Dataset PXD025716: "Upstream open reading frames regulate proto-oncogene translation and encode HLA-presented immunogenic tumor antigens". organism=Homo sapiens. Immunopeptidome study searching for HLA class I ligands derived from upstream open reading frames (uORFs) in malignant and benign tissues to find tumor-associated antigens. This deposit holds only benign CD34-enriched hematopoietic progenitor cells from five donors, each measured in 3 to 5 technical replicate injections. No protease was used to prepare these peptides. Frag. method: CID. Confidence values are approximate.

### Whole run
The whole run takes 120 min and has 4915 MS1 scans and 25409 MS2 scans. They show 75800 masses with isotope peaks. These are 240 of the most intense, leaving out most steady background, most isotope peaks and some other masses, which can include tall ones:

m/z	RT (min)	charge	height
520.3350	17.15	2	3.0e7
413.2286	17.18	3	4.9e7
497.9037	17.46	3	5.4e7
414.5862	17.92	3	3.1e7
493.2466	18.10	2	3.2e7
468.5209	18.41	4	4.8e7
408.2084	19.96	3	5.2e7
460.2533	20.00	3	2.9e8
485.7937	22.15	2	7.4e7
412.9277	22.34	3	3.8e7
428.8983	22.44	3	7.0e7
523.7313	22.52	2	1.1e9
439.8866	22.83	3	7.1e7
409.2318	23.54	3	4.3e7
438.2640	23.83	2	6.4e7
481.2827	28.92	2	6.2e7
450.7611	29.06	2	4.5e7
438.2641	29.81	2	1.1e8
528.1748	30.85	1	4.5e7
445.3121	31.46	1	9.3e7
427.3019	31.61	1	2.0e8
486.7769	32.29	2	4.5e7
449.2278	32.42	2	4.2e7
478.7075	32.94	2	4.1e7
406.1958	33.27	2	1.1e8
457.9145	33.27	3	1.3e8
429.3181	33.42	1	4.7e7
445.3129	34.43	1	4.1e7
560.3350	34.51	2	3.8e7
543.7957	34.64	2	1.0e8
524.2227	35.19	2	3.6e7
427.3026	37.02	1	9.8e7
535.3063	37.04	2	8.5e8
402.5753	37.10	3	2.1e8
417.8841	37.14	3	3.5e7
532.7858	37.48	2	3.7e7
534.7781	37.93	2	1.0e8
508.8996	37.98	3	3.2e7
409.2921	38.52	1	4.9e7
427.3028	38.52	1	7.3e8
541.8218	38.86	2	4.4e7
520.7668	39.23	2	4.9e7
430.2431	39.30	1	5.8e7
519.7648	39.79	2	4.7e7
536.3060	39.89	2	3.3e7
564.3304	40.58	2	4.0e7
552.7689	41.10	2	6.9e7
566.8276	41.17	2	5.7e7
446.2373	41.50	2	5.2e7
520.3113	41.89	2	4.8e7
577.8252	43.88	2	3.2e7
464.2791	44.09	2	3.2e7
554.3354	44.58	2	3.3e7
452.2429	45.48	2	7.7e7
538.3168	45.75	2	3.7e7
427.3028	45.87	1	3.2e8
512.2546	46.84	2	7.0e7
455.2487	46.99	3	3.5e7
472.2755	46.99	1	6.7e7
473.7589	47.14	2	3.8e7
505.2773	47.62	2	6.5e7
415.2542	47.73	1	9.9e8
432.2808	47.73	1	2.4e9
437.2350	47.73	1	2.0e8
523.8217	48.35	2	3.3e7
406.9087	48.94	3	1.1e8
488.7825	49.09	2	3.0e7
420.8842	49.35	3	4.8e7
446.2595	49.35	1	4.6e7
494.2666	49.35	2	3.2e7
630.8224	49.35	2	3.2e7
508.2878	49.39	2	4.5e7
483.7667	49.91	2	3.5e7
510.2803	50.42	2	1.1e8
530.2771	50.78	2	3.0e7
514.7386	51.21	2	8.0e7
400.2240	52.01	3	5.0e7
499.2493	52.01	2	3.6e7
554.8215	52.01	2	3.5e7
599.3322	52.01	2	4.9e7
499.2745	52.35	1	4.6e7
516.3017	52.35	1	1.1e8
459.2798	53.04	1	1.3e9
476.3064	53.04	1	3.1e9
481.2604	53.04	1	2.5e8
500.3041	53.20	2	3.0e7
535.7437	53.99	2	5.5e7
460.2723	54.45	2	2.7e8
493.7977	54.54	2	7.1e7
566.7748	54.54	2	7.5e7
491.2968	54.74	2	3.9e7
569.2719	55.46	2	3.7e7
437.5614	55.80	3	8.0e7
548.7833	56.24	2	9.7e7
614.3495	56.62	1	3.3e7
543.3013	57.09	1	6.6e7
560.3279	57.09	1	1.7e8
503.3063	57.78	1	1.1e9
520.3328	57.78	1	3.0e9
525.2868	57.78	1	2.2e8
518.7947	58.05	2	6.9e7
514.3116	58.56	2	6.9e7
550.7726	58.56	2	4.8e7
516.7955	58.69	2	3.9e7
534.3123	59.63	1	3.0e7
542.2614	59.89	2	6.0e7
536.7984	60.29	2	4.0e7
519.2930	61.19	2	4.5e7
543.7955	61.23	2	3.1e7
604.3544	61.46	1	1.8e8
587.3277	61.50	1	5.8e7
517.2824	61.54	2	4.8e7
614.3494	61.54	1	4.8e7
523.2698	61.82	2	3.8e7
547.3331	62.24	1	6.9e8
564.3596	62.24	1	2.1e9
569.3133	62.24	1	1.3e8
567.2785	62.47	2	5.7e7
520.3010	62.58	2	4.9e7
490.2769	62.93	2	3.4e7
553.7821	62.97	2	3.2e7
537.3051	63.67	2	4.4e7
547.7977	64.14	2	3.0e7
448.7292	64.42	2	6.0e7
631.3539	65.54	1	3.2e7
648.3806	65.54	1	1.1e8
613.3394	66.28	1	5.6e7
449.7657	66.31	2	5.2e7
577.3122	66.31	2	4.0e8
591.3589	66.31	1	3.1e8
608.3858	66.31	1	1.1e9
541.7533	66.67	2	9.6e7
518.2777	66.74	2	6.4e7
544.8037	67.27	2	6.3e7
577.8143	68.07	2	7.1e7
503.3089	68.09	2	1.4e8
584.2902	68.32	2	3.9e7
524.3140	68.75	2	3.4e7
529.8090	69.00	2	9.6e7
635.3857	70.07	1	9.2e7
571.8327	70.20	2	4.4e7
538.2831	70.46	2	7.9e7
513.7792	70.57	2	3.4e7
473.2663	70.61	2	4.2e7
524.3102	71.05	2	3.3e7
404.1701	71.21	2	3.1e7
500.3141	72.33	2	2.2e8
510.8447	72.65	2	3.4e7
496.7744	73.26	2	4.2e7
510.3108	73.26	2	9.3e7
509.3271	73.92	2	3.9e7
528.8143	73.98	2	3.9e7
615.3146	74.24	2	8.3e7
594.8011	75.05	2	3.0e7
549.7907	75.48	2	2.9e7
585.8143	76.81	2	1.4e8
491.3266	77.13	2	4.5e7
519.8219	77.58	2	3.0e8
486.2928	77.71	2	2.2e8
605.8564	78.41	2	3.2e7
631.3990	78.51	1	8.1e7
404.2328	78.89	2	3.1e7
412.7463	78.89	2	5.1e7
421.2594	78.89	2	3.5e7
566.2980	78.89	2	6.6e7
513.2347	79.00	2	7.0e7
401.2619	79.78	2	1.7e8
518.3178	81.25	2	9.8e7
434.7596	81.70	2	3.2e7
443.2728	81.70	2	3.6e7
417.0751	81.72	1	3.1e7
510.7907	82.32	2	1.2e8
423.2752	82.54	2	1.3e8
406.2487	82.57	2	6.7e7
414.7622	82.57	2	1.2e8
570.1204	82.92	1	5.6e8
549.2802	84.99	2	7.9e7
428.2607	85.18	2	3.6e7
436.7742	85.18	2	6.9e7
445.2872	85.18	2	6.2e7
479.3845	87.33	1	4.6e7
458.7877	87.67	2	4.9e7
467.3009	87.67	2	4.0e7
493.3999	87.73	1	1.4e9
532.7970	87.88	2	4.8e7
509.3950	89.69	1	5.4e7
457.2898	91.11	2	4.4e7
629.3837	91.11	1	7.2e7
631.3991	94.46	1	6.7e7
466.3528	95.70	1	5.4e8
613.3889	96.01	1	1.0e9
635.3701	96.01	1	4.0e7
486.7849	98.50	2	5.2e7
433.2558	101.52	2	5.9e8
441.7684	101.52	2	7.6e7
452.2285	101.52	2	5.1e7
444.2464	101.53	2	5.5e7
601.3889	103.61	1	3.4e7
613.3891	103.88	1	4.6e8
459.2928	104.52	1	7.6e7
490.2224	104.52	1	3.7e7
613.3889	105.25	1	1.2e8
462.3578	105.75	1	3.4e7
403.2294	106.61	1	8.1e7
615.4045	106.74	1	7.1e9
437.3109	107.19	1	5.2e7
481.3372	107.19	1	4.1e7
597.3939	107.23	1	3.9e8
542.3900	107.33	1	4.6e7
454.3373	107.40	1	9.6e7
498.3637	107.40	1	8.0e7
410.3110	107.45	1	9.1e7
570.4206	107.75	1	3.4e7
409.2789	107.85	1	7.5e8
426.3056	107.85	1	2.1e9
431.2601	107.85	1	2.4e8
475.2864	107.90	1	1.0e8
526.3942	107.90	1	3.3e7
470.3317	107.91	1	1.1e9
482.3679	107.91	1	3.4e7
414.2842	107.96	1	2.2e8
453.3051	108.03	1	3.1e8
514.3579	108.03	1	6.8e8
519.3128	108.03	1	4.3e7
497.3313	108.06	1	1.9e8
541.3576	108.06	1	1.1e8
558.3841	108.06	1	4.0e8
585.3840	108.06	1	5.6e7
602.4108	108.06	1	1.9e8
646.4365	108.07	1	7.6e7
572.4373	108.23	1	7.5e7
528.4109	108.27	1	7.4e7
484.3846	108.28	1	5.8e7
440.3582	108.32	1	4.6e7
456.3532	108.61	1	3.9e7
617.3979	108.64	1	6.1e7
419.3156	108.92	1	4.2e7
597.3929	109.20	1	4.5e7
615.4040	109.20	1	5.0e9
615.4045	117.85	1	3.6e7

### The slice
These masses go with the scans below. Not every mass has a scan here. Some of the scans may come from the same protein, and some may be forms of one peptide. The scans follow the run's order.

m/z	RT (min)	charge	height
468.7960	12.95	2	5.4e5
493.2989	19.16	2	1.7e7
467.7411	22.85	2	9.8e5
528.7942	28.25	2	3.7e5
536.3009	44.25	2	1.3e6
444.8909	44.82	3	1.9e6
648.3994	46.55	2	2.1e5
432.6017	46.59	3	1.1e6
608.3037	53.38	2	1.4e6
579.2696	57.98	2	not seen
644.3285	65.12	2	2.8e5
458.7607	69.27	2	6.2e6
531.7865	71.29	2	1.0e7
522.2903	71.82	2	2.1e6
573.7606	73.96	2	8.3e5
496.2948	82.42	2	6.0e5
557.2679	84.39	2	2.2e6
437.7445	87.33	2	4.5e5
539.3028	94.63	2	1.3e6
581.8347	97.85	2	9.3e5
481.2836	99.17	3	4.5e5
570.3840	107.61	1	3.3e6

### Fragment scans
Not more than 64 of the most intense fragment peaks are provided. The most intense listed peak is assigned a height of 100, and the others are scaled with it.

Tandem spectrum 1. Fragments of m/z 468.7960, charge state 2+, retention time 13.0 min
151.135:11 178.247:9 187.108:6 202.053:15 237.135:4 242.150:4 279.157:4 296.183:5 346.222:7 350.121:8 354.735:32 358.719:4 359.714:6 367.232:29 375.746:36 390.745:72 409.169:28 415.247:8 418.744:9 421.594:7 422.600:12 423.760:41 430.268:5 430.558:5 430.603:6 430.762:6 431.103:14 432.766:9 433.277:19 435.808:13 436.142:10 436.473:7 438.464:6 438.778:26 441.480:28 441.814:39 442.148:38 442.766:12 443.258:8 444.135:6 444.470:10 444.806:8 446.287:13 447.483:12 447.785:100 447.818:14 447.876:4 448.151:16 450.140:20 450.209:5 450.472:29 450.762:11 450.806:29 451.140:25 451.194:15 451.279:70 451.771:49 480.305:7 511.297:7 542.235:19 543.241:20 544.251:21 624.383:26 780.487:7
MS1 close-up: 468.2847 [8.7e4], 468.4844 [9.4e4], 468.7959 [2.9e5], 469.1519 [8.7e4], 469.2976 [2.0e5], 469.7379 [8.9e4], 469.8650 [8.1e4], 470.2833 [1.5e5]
Peptide call: RRIAPRPA
Probability correct: 75%
Protein: Large ribosomal subunit protein eL13 (RPL13, P26373), if the peptide is right
Peak labels: y2 at 187.11, b2-NH3 at 296.18, b6-NH3^2 at 367.23, b6^2 at 375.75, y7^2 at 390.75, b4-NH3 at 480.31, y5 at 511.30, y6 at 624.38, y7 at 780.49

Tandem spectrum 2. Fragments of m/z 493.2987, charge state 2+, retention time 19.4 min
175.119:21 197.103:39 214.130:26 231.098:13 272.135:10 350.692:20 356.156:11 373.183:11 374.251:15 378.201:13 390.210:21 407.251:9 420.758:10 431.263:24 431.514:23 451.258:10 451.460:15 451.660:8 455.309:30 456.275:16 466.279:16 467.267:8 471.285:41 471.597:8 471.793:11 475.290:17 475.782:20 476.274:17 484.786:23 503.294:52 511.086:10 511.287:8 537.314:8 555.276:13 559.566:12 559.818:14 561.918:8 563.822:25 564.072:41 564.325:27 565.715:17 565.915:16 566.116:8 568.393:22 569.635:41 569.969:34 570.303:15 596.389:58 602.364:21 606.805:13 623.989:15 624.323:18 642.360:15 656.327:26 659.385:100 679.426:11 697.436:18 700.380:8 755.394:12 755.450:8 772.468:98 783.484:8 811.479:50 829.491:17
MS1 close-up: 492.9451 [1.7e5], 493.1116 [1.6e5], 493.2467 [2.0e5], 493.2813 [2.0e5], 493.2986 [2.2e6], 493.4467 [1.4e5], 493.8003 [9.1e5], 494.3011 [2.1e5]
Peptide call: GRIGVITNR
Probability correct: 99%
Protein: Small ribosomal subunit protein eS4, X isoform (RPS4X, P62701)
Peak labels: y1 at 175.12, b2-NH3 at 197.10, b2 at 214.13, y2-NH3 at 272.14, y3-NH3 at 373.18, y3 at 390.21, y8-NH3^2 at 456.28, b5-NH3 at 466.28, precursor-NH3^2 at 484.79, y4 at 503.29, a6 at 568.39, b6 at 596.39, y5 at 602.36, y6-NH3 at 642.36, y6 at 659.39, b7-H2O at 679.43, b7 at 697.44, y7 at 772.47, a8 at 783.48, b8 at 811.48

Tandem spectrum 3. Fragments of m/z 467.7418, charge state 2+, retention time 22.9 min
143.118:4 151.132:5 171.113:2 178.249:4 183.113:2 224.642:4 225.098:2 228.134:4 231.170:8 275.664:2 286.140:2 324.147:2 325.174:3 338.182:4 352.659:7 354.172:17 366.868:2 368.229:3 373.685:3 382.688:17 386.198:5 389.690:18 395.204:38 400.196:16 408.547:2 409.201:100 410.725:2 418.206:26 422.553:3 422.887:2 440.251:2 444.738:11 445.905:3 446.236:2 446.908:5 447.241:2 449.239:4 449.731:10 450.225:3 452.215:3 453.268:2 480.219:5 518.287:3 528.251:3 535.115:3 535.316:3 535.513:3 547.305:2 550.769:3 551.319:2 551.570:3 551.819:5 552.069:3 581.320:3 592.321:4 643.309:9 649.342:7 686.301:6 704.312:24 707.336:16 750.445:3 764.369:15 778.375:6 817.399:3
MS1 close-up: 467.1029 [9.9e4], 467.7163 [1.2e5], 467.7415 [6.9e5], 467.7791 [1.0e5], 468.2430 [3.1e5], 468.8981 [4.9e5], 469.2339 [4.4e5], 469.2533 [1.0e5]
Peptide call: GLDGHSHLV
Probability correct: 99%
Protein: Semaphorin-4A (SEMA4A, Q9H3S1)
Peak labels: a2 at 143.12, b2 at 171.11, internal-HS at 225.10, y4^2 at 228.13, y2 at 231.17, b3 at 286.14, y6^2 at 325.17, internal-SHL at 338.18, b7^2 at 352.66, y3 at 368.23, y7-H2O^2 at 373.69, y7^2 at 382.69, b8-H2O^2 at 400.20, b8^2 at 409.20, b5 at 480.22, y5 at 592.32, y6 at 649.34, b7-H2O at 686.30, b7 at 704.31, y7 at 764.37, b8 at 817.40

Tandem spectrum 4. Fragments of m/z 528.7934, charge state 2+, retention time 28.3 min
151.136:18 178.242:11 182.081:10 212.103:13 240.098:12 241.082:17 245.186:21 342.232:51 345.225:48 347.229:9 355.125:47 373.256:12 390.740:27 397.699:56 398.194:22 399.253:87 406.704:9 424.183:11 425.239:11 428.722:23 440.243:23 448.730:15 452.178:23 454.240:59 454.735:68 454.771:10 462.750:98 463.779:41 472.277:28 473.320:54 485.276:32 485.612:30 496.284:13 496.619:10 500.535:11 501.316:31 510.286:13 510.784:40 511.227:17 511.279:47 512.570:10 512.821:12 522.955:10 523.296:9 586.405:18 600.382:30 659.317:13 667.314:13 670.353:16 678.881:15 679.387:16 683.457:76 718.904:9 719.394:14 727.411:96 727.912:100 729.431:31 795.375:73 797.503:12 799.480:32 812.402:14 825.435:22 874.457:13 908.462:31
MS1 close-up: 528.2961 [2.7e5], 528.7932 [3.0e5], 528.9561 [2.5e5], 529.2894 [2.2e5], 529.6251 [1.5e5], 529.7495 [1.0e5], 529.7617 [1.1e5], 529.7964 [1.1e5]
Peptide call: QEAQRAQLL
Probability correct: 90%
Protein: GTPase IMAP family member 4 (GIMAP4, Q9NUV9)
Peak labels: b2-H2O at 240.10, b2-NH3 at 241.08, y2 at 245.19, b7-H2O^2 at 397.70, b7-NH3^2 at 398.19, b7^2 at 406.70, b8-H2O^2 at 454.24, b8-NH3^2 at 454.74, y5 at 600.38, b6-NH3 at 667.31, b7-NH3 at 795.38, y7 at 799.48, b7 at 812.40, b8-NH3 at 908.46

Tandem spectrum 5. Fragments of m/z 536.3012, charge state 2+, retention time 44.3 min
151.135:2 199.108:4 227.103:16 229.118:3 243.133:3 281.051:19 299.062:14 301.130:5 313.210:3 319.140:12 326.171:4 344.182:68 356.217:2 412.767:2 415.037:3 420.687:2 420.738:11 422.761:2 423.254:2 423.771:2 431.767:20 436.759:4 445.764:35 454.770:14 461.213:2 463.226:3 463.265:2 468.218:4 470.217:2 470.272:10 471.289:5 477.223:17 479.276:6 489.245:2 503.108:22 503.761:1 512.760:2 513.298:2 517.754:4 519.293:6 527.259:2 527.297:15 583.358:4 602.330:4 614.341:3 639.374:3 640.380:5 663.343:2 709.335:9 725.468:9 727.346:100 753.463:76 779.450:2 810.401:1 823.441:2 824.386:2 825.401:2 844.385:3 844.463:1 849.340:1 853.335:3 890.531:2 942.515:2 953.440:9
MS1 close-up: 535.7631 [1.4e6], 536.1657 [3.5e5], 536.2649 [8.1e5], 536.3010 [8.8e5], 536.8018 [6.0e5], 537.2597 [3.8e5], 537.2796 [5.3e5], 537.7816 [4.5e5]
Peptide call: ARIEIGLHY
Probability correct: 99%
Protein: LYR motif-containing protein 1 (LYRM1, O43325)
Peak labels: y2-H2O at 301.13, y2 at 319.14, internal-IEI at 356.22, b8-H2O^2 at 436.76, b8^2 at 445.76, b4 at 470.27, y4 at 489.25, precursor-H2O^2 at 527.30, b5 at 583.36, y5 at 602.33, b6 at 640.38, a7 at 725.47, b7 at 753.46, y7 at 844.46
Further peaks fit a co-eluting peptide: LM[Oxidation]DHTIPEV [z=2] - y3 at 344.18, b6 at 727.35, y7 at 810.40, b8 at 953.44

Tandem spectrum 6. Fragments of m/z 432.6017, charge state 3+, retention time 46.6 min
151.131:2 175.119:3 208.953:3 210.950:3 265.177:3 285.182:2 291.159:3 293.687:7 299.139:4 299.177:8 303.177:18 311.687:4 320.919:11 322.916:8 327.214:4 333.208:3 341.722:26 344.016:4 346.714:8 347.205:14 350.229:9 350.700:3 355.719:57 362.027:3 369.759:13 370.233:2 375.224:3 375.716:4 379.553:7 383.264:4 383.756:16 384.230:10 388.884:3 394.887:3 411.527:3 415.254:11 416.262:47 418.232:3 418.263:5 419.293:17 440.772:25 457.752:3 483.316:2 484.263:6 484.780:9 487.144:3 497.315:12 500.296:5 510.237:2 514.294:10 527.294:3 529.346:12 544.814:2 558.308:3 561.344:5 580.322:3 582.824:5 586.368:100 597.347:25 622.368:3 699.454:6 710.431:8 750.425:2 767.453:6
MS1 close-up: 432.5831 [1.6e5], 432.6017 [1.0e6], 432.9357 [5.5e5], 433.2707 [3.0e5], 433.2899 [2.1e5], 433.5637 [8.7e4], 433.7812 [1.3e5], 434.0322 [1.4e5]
Peptide call: QRAQLLGLIQR
Probability correct: 99%
Protein: GTPase IMAP family member 4 (GIMAP4, Q9NUV9)
Peak labels: y1 at 175.12, y4^2 at 265.18, y5^2 at 293.69, b5^2 at 299.18, y2 at 303.18, b6-H2O^2 at 346.71, b6-NH3^2 at 347.21, y6^2 at 350.23, b6^2 at 355.72, b7-H2O^2 at 375.22, b7-NH3^2 at 375.72, b7^2 at 384.23, y3 at 416.26, b8^2 at 440.77, b4 at 484.26, b9^2 at 497.32, y4 at 529.35, b10^2 at 561.34, b5-NH3 at 580.32, y5 at 586.37, b5 at 597.35, y6 at 699.45, b6 at 710.43, b7-NH3 at 750.43, b7 at 767.45

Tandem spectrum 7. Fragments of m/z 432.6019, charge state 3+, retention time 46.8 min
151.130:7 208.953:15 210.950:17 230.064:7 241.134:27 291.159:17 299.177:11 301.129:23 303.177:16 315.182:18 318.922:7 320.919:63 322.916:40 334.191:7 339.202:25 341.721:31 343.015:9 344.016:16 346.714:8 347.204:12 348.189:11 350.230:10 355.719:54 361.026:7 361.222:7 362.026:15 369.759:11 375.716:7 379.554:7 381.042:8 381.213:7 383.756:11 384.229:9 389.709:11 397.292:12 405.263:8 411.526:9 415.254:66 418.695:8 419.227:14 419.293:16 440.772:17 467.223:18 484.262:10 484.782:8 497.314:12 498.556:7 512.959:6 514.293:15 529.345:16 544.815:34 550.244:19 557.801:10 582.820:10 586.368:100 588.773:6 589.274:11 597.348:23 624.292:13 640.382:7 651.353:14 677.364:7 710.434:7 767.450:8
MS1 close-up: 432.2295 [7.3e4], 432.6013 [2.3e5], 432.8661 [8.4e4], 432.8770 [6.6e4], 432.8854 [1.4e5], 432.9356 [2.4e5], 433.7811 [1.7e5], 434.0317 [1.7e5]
The same precursor as scan 6 and at about the same time. Shared peaks include that scan's b7, b7^2, b8^2, b9^2, y2, y4, y5 and y6^2.
Peptide call: QRAQLLGLIQR
Probability correct: 99%
Protein: GTPase IMAP family member 4 (GIMAP4, Q9NUV9)
Peak labels: b5^2 at 299.18, y2 at 303.18, b6-H2O^2 at 346.71, b6-NH3^2 at 347.20, y6^2 at 350.23, b6^2 at 355.72, b7-NH3^2 at 375.72, b7^2 at 384.23, b8^2 at 440.77, b4 at 484.26, b9^2 at 497.31, y4 at 529.35, y5 at 586.37, b5 at 597.35, b6 at 710.43, b7 at 767.45

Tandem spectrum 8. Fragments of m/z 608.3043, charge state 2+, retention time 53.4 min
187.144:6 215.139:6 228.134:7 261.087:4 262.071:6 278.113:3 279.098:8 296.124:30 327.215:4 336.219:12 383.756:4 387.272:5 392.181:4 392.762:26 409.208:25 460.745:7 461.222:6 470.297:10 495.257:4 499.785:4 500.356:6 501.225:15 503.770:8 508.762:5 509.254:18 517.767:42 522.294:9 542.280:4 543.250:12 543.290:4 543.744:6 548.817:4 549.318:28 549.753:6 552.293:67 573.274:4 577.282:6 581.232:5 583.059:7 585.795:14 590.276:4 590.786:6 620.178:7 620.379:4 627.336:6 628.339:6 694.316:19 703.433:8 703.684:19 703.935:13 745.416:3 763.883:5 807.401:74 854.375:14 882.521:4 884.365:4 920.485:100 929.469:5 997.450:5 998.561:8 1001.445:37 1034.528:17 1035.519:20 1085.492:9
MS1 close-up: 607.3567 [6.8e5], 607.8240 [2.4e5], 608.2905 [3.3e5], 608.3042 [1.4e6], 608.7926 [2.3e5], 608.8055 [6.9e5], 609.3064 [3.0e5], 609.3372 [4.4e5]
Peptide call: AEHDQLLLNY
Probability correct: 99%
Protein: Lamin-B1 (LMNB1, P20700)
Peak labels: internal-LN at 228.13, y2-H2O at 278.11, y2-NH3 at 279.10, y2 at 296.12, y3-NH3 at 392.18, y3 at 409.21, b8^2 at 460.75, b9-H2O^2 at 508.76, b9-NH3^2 at 509.25, b9^2 at 517.77, y4 at 522.29, b5 at 581.23, b6 at 694.32, b7 at 807.40, b8 at 920.49, b9 at 1034.53

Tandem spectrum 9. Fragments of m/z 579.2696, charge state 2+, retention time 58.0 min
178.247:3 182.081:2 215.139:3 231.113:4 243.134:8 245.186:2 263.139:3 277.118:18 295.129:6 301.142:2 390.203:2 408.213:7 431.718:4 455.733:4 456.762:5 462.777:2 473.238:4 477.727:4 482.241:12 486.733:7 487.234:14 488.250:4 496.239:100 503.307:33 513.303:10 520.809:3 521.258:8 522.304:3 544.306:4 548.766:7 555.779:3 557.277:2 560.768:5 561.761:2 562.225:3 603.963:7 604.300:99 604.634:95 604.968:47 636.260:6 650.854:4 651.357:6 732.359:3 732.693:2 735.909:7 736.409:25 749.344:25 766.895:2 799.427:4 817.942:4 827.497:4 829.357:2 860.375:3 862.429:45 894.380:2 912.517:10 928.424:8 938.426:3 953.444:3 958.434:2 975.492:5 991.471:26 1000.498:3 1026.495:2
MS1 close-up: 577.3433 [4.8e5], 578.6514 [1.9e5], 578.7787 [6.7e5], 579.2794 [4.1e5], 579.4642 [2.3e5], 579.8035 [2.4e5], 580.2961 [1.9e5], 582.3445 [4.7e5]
Peptide call: unidentified

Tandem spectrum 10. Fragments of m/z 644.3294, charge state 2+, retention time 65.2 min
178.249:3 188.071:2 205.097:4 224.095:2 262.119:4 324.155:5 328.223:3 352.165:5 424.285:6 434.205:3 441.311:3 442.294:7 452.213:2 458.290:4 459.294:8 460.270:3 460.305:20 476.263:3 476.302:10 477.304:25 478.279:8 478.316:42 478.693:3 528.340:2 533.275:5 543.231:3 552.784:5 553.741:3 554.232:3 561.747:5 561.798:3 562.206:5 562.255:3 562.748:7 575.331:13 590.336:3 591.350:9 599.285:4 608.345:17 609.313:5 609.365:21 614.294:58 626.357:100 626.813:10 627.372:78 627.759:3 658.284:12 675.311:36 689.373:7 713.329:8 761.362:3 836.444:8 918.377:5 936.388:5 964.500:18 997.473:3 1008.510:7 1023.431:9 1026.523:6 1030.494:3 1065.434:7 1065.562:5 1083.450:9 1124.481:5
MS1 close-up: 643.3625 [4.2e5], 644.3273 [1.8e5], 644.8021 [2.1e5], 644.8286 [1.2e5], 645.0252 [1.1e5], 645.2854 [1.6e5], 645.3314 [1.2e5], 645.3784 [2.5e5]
Peptide call: TRFAVNFQTGF
Probability correct: 90%
Protein: Galectin-9 (LGALS9, O00182)
Peak labels: y2-H2O at 205.10, y3 at 324.16, y4-H2O at 434.21, y4 at 452.21, b4 at 476.26, b9^2 at 533.28, b10-H2O^2 at 552.78, b10^2 at 561.80, b5 at 575.33, y5 at 599.29, b6 at 689.37, y6 at 713.33, b7 at 836.44, b8 at 964.50, y9 at 1030.49, b9 at 1065.56

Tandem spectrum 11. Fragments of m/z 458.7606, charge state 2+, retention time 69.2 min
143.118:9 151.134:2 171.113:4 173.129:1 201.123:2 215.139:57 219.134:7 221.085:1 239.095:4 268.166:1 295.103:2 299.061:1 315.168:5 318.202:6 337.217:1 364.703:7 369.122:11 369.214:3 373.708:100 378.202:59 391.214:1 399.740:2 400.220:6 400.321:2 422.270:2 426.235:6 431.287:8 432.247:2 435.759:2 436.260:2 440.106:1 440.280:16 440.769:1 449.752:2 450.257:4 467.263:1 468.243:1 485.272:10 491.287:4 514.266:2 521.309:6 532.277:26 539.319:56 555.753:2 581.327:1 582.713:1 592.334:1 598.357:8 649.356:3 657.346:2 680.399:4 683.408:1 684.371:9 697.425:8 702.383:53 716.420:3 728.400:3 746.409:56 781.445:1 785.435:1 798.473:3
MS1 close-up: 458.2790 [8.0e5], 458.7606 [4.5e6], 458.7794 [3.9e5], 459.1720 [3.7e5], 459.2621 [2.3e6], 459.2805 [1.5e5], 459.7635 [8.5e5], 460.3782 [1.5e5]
Peptide call: GLPGTLYPV
Probability correct: 99%
Protein: DNA-binding protein Ikaros (IKZF1, Q13422)
Peak labels: a2 at 143.12, b2 at 171.11, y2 at 215.14, b3 at 268.17, internal-LPGT at 369.21, y3 at 378.20, b5 at 426.24, precursor-H2O^2 at 449.75, y4 at 491.29, b6-H2O at 521.31, internal-PGTLY at 532.28, b6 at 539.32, y5 at 592.33, y6 at 649.36, b7-H2O at 684.37, b7 at 702.38, y7-H2O at 728.40, y7 at 746.41

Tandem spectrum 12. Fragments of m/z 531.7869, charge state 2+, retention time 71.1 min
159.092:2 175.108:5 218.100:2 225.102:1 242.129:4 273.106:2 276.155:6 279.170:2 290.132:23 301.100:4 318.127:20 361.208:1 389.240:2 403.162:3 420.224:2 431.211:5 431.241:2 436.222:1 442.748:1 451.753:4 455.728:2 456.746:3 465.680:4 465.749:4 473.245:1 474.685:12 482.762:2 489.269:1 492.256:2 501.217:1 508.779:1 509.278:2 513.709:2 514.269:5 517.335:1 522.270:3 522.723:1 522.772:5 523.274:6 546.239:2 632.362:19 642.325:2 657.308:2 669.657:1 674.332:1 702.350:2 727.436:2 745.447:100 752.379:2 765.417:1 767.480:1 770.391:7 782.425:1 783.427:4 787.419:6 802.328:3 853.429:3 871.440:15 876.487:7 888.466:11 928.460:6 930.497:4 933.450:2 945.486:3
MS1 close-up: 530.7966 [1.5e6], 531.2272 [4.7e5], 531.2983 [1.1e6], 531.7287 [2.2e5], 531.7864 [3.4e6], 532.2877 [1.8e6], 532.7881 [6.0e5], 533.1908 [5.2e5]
Peptide call: WMLDKLTGV
Probability correct: 99%
Protein: Small ribosomal subunit protein eS4, X isoform (RPS4X, P62701) (or a close relative)
Peak labels: imm. W at 159.09, y2 at 175.11, y3 at 276.16, a2 at 290.13, b2 at 318.13, y4 at 389.24, b3 at 431.21, b7-NH3^2 at 436.22, b8^2 at 473.25, y5 at 517.34, precursor-NH3^2 at 523.27, b4 at 546.24, y6 at 632.36, b5-NH3 at 657.31, b5 at 674.33, y7-H2O at 727.44, y7 at 745.45, b6-NH3 at 770.39, b6 at 787.42, b7-NH3 at 871.44, y8 at 876.49, b7 at 888.47, b8-NH3 at 928.46, b8 at 945.49

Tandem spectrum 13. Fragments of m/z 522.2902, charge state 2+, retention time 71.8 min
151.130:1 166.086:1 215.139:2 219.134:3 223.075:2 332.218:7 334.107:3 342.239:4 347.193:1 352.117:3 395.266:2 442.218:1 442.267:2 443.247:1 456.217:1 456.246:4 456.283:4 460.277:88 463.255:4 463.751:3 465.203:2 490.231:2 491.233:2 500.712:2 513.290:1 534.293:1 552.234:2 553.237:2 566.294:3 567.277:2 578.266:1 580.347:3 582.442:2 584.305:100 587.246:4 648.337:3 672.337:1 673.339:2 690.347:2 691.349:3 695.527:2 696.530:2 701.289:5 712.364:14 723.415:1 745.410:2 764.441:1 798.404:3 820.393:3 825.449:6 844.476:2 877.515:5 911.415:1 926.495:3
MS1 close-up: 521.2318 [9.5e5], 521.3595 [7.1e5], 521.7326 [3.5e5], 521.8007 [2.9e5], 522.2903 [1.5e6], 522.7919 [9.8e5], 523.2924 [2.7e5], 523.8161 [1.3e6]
Peptide call: GLQDGLQITV
Probability correct: 99%
Protein: Galectin-9 (LGALS9, O00182)
Peak labels: internal-IT at 215.14, y2 at 219.13, y3 at 332.22, y4-H2O at 442.27, y4-NH3 at 443.25, internal-LQIT at 456.28, y4 at 460.28, precursor-H2O^2 at 513.29, b6-H2O at 566.29, b6-NH3 at 567.28, b6 at 584.31, b7 at 712.36, y7 at 745.41, b8 at 825.45, b9 at 926.50
Further peaks fit a co-eluting peptide: NFDLSIEGM[Oxidation] [z=2] - y2 at 223.08, y3 at 352.12, y4 at 465.20, b4 at 490.23, y5 at 552.23, b6 at 690.35

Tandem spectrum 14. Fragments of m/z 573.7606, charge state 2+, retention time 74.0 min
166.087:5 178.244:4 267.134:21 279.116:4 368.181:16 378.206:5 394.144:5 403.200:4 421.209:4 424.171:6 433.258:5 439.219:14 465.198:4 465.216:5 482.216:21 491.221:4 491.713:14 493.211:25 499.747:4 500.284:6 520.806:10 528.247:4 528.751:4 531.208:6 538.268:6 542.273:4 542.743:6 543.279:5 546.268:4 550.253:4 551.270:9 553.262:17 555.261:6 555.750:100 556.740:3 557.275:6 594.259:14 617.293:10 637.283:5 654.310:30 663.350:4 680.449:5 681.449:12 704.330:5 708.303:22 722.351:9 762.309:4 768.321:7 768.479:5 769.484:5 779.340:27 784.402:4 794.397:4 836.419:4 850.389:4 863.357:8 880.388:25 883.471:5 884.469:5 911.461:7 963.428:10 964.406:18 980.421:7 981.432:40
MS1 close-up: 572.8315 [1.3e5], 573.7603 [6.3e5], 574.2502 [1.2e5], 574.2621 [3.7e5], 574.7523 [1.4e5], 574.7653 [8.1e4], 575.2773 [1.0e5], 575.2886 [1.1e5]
Peptide call: MFDVTNATTF
Probability correct: 99%
Protein: Ras-related protein Rab-7L1 (RAB29, O14966)
Peak labels: y1 at 166.09, y2 at 267.13, b2 at 279.12, y3 at 368.18, b3 at 394.14, y4-H2O at 421.21, y4 at 439.22, a4 at 465.22, b4 at 493.21, y5 at 553.26, b5 at 594.26, y6-NH3 at 637.28, y6 at 654.31, b6 at 708.30, b7-NH3 at 762.31, b7 at 779.34, y8-H2O at 850.39, b8-NH3 at 863.36, b8 at 880.39, b9-H2O at 963.43, b9-NH3 at 964.41, b9 at 981.43

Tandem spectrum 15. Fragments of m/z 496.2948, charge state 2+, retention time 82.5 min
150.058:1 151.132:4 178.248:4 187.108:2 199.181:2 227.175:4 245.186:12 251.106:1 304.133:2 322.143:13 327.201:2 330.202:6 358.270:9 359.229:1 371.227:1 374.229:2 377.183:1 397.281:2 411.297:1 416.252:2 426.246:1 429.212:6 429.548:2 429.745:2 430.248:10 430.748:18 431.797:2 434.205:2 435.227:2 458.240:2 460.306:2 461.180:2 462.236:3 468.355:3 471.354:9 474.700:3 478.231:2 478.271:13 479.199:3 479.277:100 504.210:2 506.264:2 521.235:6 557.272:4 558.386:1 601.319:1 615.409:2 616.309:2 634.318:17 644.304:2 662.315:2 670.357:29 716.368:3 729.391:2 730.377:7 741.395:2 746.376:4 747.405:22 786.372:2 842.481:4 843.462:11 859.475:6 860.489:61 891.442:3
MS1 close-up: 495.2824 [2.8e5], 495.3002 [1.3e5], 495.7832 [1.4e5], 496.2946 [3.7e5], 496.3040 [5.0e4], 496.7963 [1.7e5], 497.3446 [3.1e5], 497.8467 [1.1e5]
Peptide call: VYNGSLLLI
Probability correct: 99%
Protein: Semaphorin-4A (SEMA4A, Q9H3S1)
Peak labels: y2-H2O at 227.18, y2 at 245.19, y3 at 358.27, internal-GSLL at 371.23, b3 at 377.18, b4 at 434.21, y4 at 471.35, b5-NH3 at 504.21, b5 at 521.24, y5 at 558.39, y6 at 615.41, b6-H2O at 616.31, b6 at 634.32, b7-H2O at 729.39, b7-NH3 at 730.38, b7 at 747.41, b8-H2O at 842.48, b8-NH3 at 843.46, b8 at 860.49

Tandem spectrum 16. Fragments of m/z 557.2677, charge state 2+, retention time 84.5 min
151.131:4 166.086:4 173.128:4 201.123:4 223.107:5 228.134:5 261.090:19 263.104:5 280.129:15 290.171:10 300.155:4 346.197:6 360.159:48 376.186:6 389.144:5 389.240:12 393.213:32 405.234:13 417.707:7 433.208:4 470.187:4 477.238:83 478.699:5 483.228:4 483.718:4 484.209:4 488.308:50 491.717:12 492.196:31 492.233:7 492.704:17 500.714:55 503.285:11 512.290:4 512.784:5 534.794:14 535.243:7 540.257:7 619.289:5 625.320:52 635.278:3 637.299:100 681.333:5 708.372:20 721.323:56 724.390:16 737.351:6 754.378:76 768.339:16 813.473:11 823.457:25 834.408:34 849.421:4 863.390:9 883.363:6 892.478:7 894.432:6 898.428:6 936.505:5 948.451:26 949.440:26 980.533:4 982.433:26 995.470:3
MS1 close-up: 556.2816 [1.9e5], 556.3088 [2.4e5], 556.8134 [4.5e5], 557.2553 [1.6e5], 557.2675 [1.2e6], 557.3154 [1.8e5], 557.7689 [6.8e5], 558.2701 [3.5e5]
Peptide call: TYPAGFMDVI
Probability correct: 98%
Protein: Small ribosomal subunit protein eS4, X isoform (RPS4X, P62701) (or a close relative)
Peak labels: y3 at 346.20, b4 at 433.21, y4 at 477.24, b6-H2O at 619.29, b6 at 637.30, y6 at 681.33, b7 at 768.34, y8 at 849.42, b8 at 883.36, b9 at 982.43
Further peaks fit a co-eluting peptide: MEVPTYLNF [z=2] - y1 at 166.09, b2 at 261.09, y2 at 280.13, b3 at 360.16, y3 at 393.21, b6 at 721.32, y6 at 754.38, b7 at 834.41, b8 at 948.45

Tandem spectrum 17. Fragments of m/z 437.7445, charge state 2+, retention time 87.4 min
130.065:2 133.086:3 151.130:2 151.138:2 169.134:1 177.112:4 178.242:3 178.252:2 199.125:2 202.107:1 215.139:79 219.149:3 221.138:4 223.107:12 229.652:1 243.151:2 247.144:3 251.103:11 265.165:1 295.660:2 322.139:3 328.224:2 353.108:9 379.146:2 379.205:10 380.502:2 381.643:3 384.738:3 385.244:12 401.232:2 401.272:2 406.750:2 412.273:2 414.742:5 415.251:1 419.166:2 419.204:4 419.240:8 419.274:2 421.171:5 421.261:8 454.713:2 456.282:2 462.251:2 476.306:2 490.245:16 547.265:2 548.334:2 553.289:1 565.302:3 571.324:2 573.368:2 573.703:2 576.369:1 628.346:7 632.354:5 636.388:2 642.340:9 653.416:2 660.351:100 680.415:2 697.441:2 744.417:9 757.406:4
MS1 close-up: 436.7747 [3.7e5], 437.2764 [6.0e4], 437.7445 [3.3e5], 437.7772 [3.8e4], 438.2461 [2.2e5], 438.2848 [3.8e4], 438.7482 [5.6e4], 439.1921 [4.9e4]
Peptide call: FVGWGLPV
Probability correct: 99%
Protein: [F-actin]-monooxygenase MICAL1 (MICAL1, Q8TDZ2)
Peak labels: y2 at 215.14, a2 at 219.15, b2 at 247.14, y3 at 328.22, y4 at 385.24, a4 at 462.25, b4 at 490.25, b5 at 547.27, y5 at 571.32, y6 at 628.35, a6 at 632.35, b6-H2O at 642.34, b6 at 660.35, b7 at 757.41

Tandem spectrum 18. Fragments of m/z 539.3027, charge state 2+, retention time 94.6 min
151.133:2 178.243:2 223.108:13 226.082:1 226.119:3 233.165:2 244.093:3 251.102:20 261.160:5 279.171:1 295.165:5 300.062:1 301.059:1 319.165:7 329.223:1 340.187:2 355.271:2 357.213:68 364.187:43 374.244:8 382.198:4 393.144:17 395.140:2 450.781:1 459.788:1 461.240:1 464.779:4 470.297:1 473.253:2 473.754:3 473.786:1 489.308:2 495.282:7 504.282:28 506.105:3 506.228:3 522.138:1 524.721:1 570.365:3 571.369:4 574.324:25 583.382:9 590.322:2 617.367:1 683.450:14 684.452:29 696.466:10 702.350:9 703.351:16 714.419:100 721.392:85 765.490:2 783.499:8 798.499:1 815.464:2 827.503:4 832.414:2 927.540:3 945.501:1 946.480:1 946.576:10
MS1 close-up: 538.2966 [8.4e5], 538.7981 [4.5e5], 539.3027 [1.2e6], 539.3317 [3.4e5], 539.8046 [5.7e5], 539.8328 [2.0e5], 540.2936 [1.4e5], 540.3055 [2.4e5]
Peptide call: SYIPLFPQL
Probability correct: 50%
Close rivals: SYIPIFPQL, probability 50%
I/L variants: identical fragment masses.
Protein: Very-long-chain (3R)-3-hydroxyacyl-CoA dehydratase 1 (HACD1, B0YJ81) (or a close relative)
Peak labels for the leading candidate: a2 at 223.11, internal-PQ at 226.12, internal-LF-CO at 233.17, b2 at 251.10, internal-LF at 261.16, y3-NH3 at 340.19, y3 at 357.21, b3 at 364.19, b4 at 461.24, y4 at 504.28, b5 at 574.32, y5 at 617.37, y6 at 714.42, b6 at 721.39, y7 at 827.50

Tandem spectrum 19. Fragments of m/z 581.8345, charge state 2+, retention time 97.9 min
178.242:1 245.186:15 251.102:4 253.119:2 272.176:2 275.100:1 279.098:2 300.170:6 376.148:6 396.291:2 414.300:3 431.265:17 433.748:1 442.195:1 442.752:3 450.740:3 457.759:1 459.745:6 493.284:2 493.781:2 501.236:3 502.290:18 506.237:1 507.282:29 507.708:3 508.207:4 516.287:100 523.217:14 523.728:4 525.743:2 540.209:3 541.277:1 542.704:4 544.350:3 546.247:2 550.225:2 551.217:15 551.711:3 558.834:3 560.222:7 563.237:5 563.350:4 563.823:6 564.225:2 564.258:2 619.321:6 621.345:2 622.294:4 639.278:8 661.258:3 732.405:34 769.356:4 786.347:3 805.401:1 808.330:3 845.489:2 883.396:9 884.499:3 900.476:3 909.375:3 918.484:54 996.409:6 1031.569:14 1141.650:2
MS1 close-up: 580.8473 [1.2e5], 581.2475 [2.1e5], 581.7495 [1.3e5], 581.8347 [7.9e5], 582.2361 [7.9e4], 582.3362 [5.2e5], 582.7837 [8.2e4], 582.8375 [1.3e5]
Peptide call: no peptide assigned
A peptide near this m/z would explain some peaks: SRFDLLWLI [z=2] - y2 at 245.19, y3 at 431.27, b4 at 506.24, y4 at 544.35, b5 at 619.32, b6 at 732.41, b7 at 918.48, b8 at 1031.57

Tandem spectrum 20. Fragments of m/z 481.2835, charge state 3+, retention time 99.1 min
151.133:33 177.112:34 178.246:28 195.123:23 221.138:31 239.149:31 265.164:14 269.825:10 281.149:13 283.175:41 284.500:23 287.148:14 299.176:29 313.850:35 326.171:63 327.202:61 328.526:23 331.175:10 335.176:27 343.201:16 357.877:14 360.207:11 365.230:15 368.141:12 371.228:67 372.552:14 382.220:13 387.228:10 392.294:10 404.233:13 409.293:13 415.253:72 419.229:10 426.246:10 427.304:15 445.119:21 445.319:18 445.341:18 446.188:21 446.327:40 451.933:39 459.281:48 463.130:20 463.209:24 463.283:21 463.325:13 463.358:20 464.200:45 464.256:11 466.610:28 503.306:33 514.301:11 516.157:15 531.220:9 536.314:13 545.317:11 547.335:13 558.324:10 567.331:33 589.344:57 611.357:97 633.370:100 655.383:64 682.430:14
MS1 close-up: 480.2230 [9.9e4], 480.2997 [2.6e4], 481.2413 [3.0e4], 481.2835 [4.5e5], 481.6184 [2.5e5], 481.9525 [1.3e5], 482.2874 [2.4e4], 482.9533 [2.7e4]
Peptide call: no reliable match

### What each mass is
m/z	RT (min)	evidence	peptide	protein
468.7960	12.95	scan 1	RRIAPRPA (uncertain)	RPL13, if the peptide is right
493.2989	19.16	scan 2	GRIGVITNR	RPS4X
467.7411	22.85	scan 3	GLDGHSHLV	SEMA4A
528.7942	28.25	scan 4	QEAQRAQLL	GIMAP4
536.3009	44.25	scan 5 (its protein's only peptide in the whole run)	ARIEIGLHY	LYRM1 (rests on one peptide)
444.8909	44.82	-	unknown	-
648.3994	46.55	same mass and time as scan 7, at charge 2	QRAQLLGLIQR	GIMAP4
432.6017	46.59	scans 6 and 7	QRAQLLGLIQR	GIMAP4
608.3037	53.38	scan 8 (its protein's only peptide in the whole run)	AEHDQLLLNY	LMNB1 (rests on one peptide)
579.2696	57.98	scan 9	unknown	-
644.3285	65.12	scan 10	TRFAVNFQTGF	LGALS9
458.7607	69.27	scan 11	GLPGTLYPV	IKZF1
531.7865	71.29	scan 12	WMLDKLTGV	RPS4X (or a close relative)
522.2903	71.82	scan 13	GLQDGLQITV	LGALS9
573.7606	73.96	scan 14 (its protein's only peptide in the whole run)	MFDVTNATTF	RAB29 (rests on one peptide)
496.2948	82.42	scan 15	VYNGSLLLI	SEMA4A
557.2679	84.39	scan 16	TYPAGFMDVI	RPS4X (or a close relative)
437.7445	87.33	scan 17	FVGWGLPV	MICAL1
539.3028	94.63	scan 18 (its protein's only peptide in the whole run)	SYIPLFPQL (I or L uncertain)	HACD1 (or a close relative) (rests on one peptide)
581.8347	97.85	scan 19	unknown	-
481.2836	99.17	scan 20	unknown	-
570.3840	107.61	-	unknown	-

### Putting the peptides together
- Scans 2, 12 and 16: 3 peptides of Small ribosomal subunit protein eS4, X isoform (RPS4X, P62701). These scans cover residues 18-26, 81-90 and 190-198 of its 263 residues. 2 of the peptides could also come from a close relative.
- Scans 3 and 15: 2 peptides of Semaphorin-4A (SEMA4A, Q9H3S1). These scans cover residues 425-433 and 605-613 of its 761 residues.
- Scans 4, 6 and 7: 2 peptides of GTPase IMAP family member 4 (GIMAP4, Q9NUV9). These scans cover residues 198-211 of its 329 residues.
- Scans 10 and 13: 2 peptides of Galectin-9 (LGALS9, O00182). These scans cover residues 24-33 and 43-53 of its 355 residues.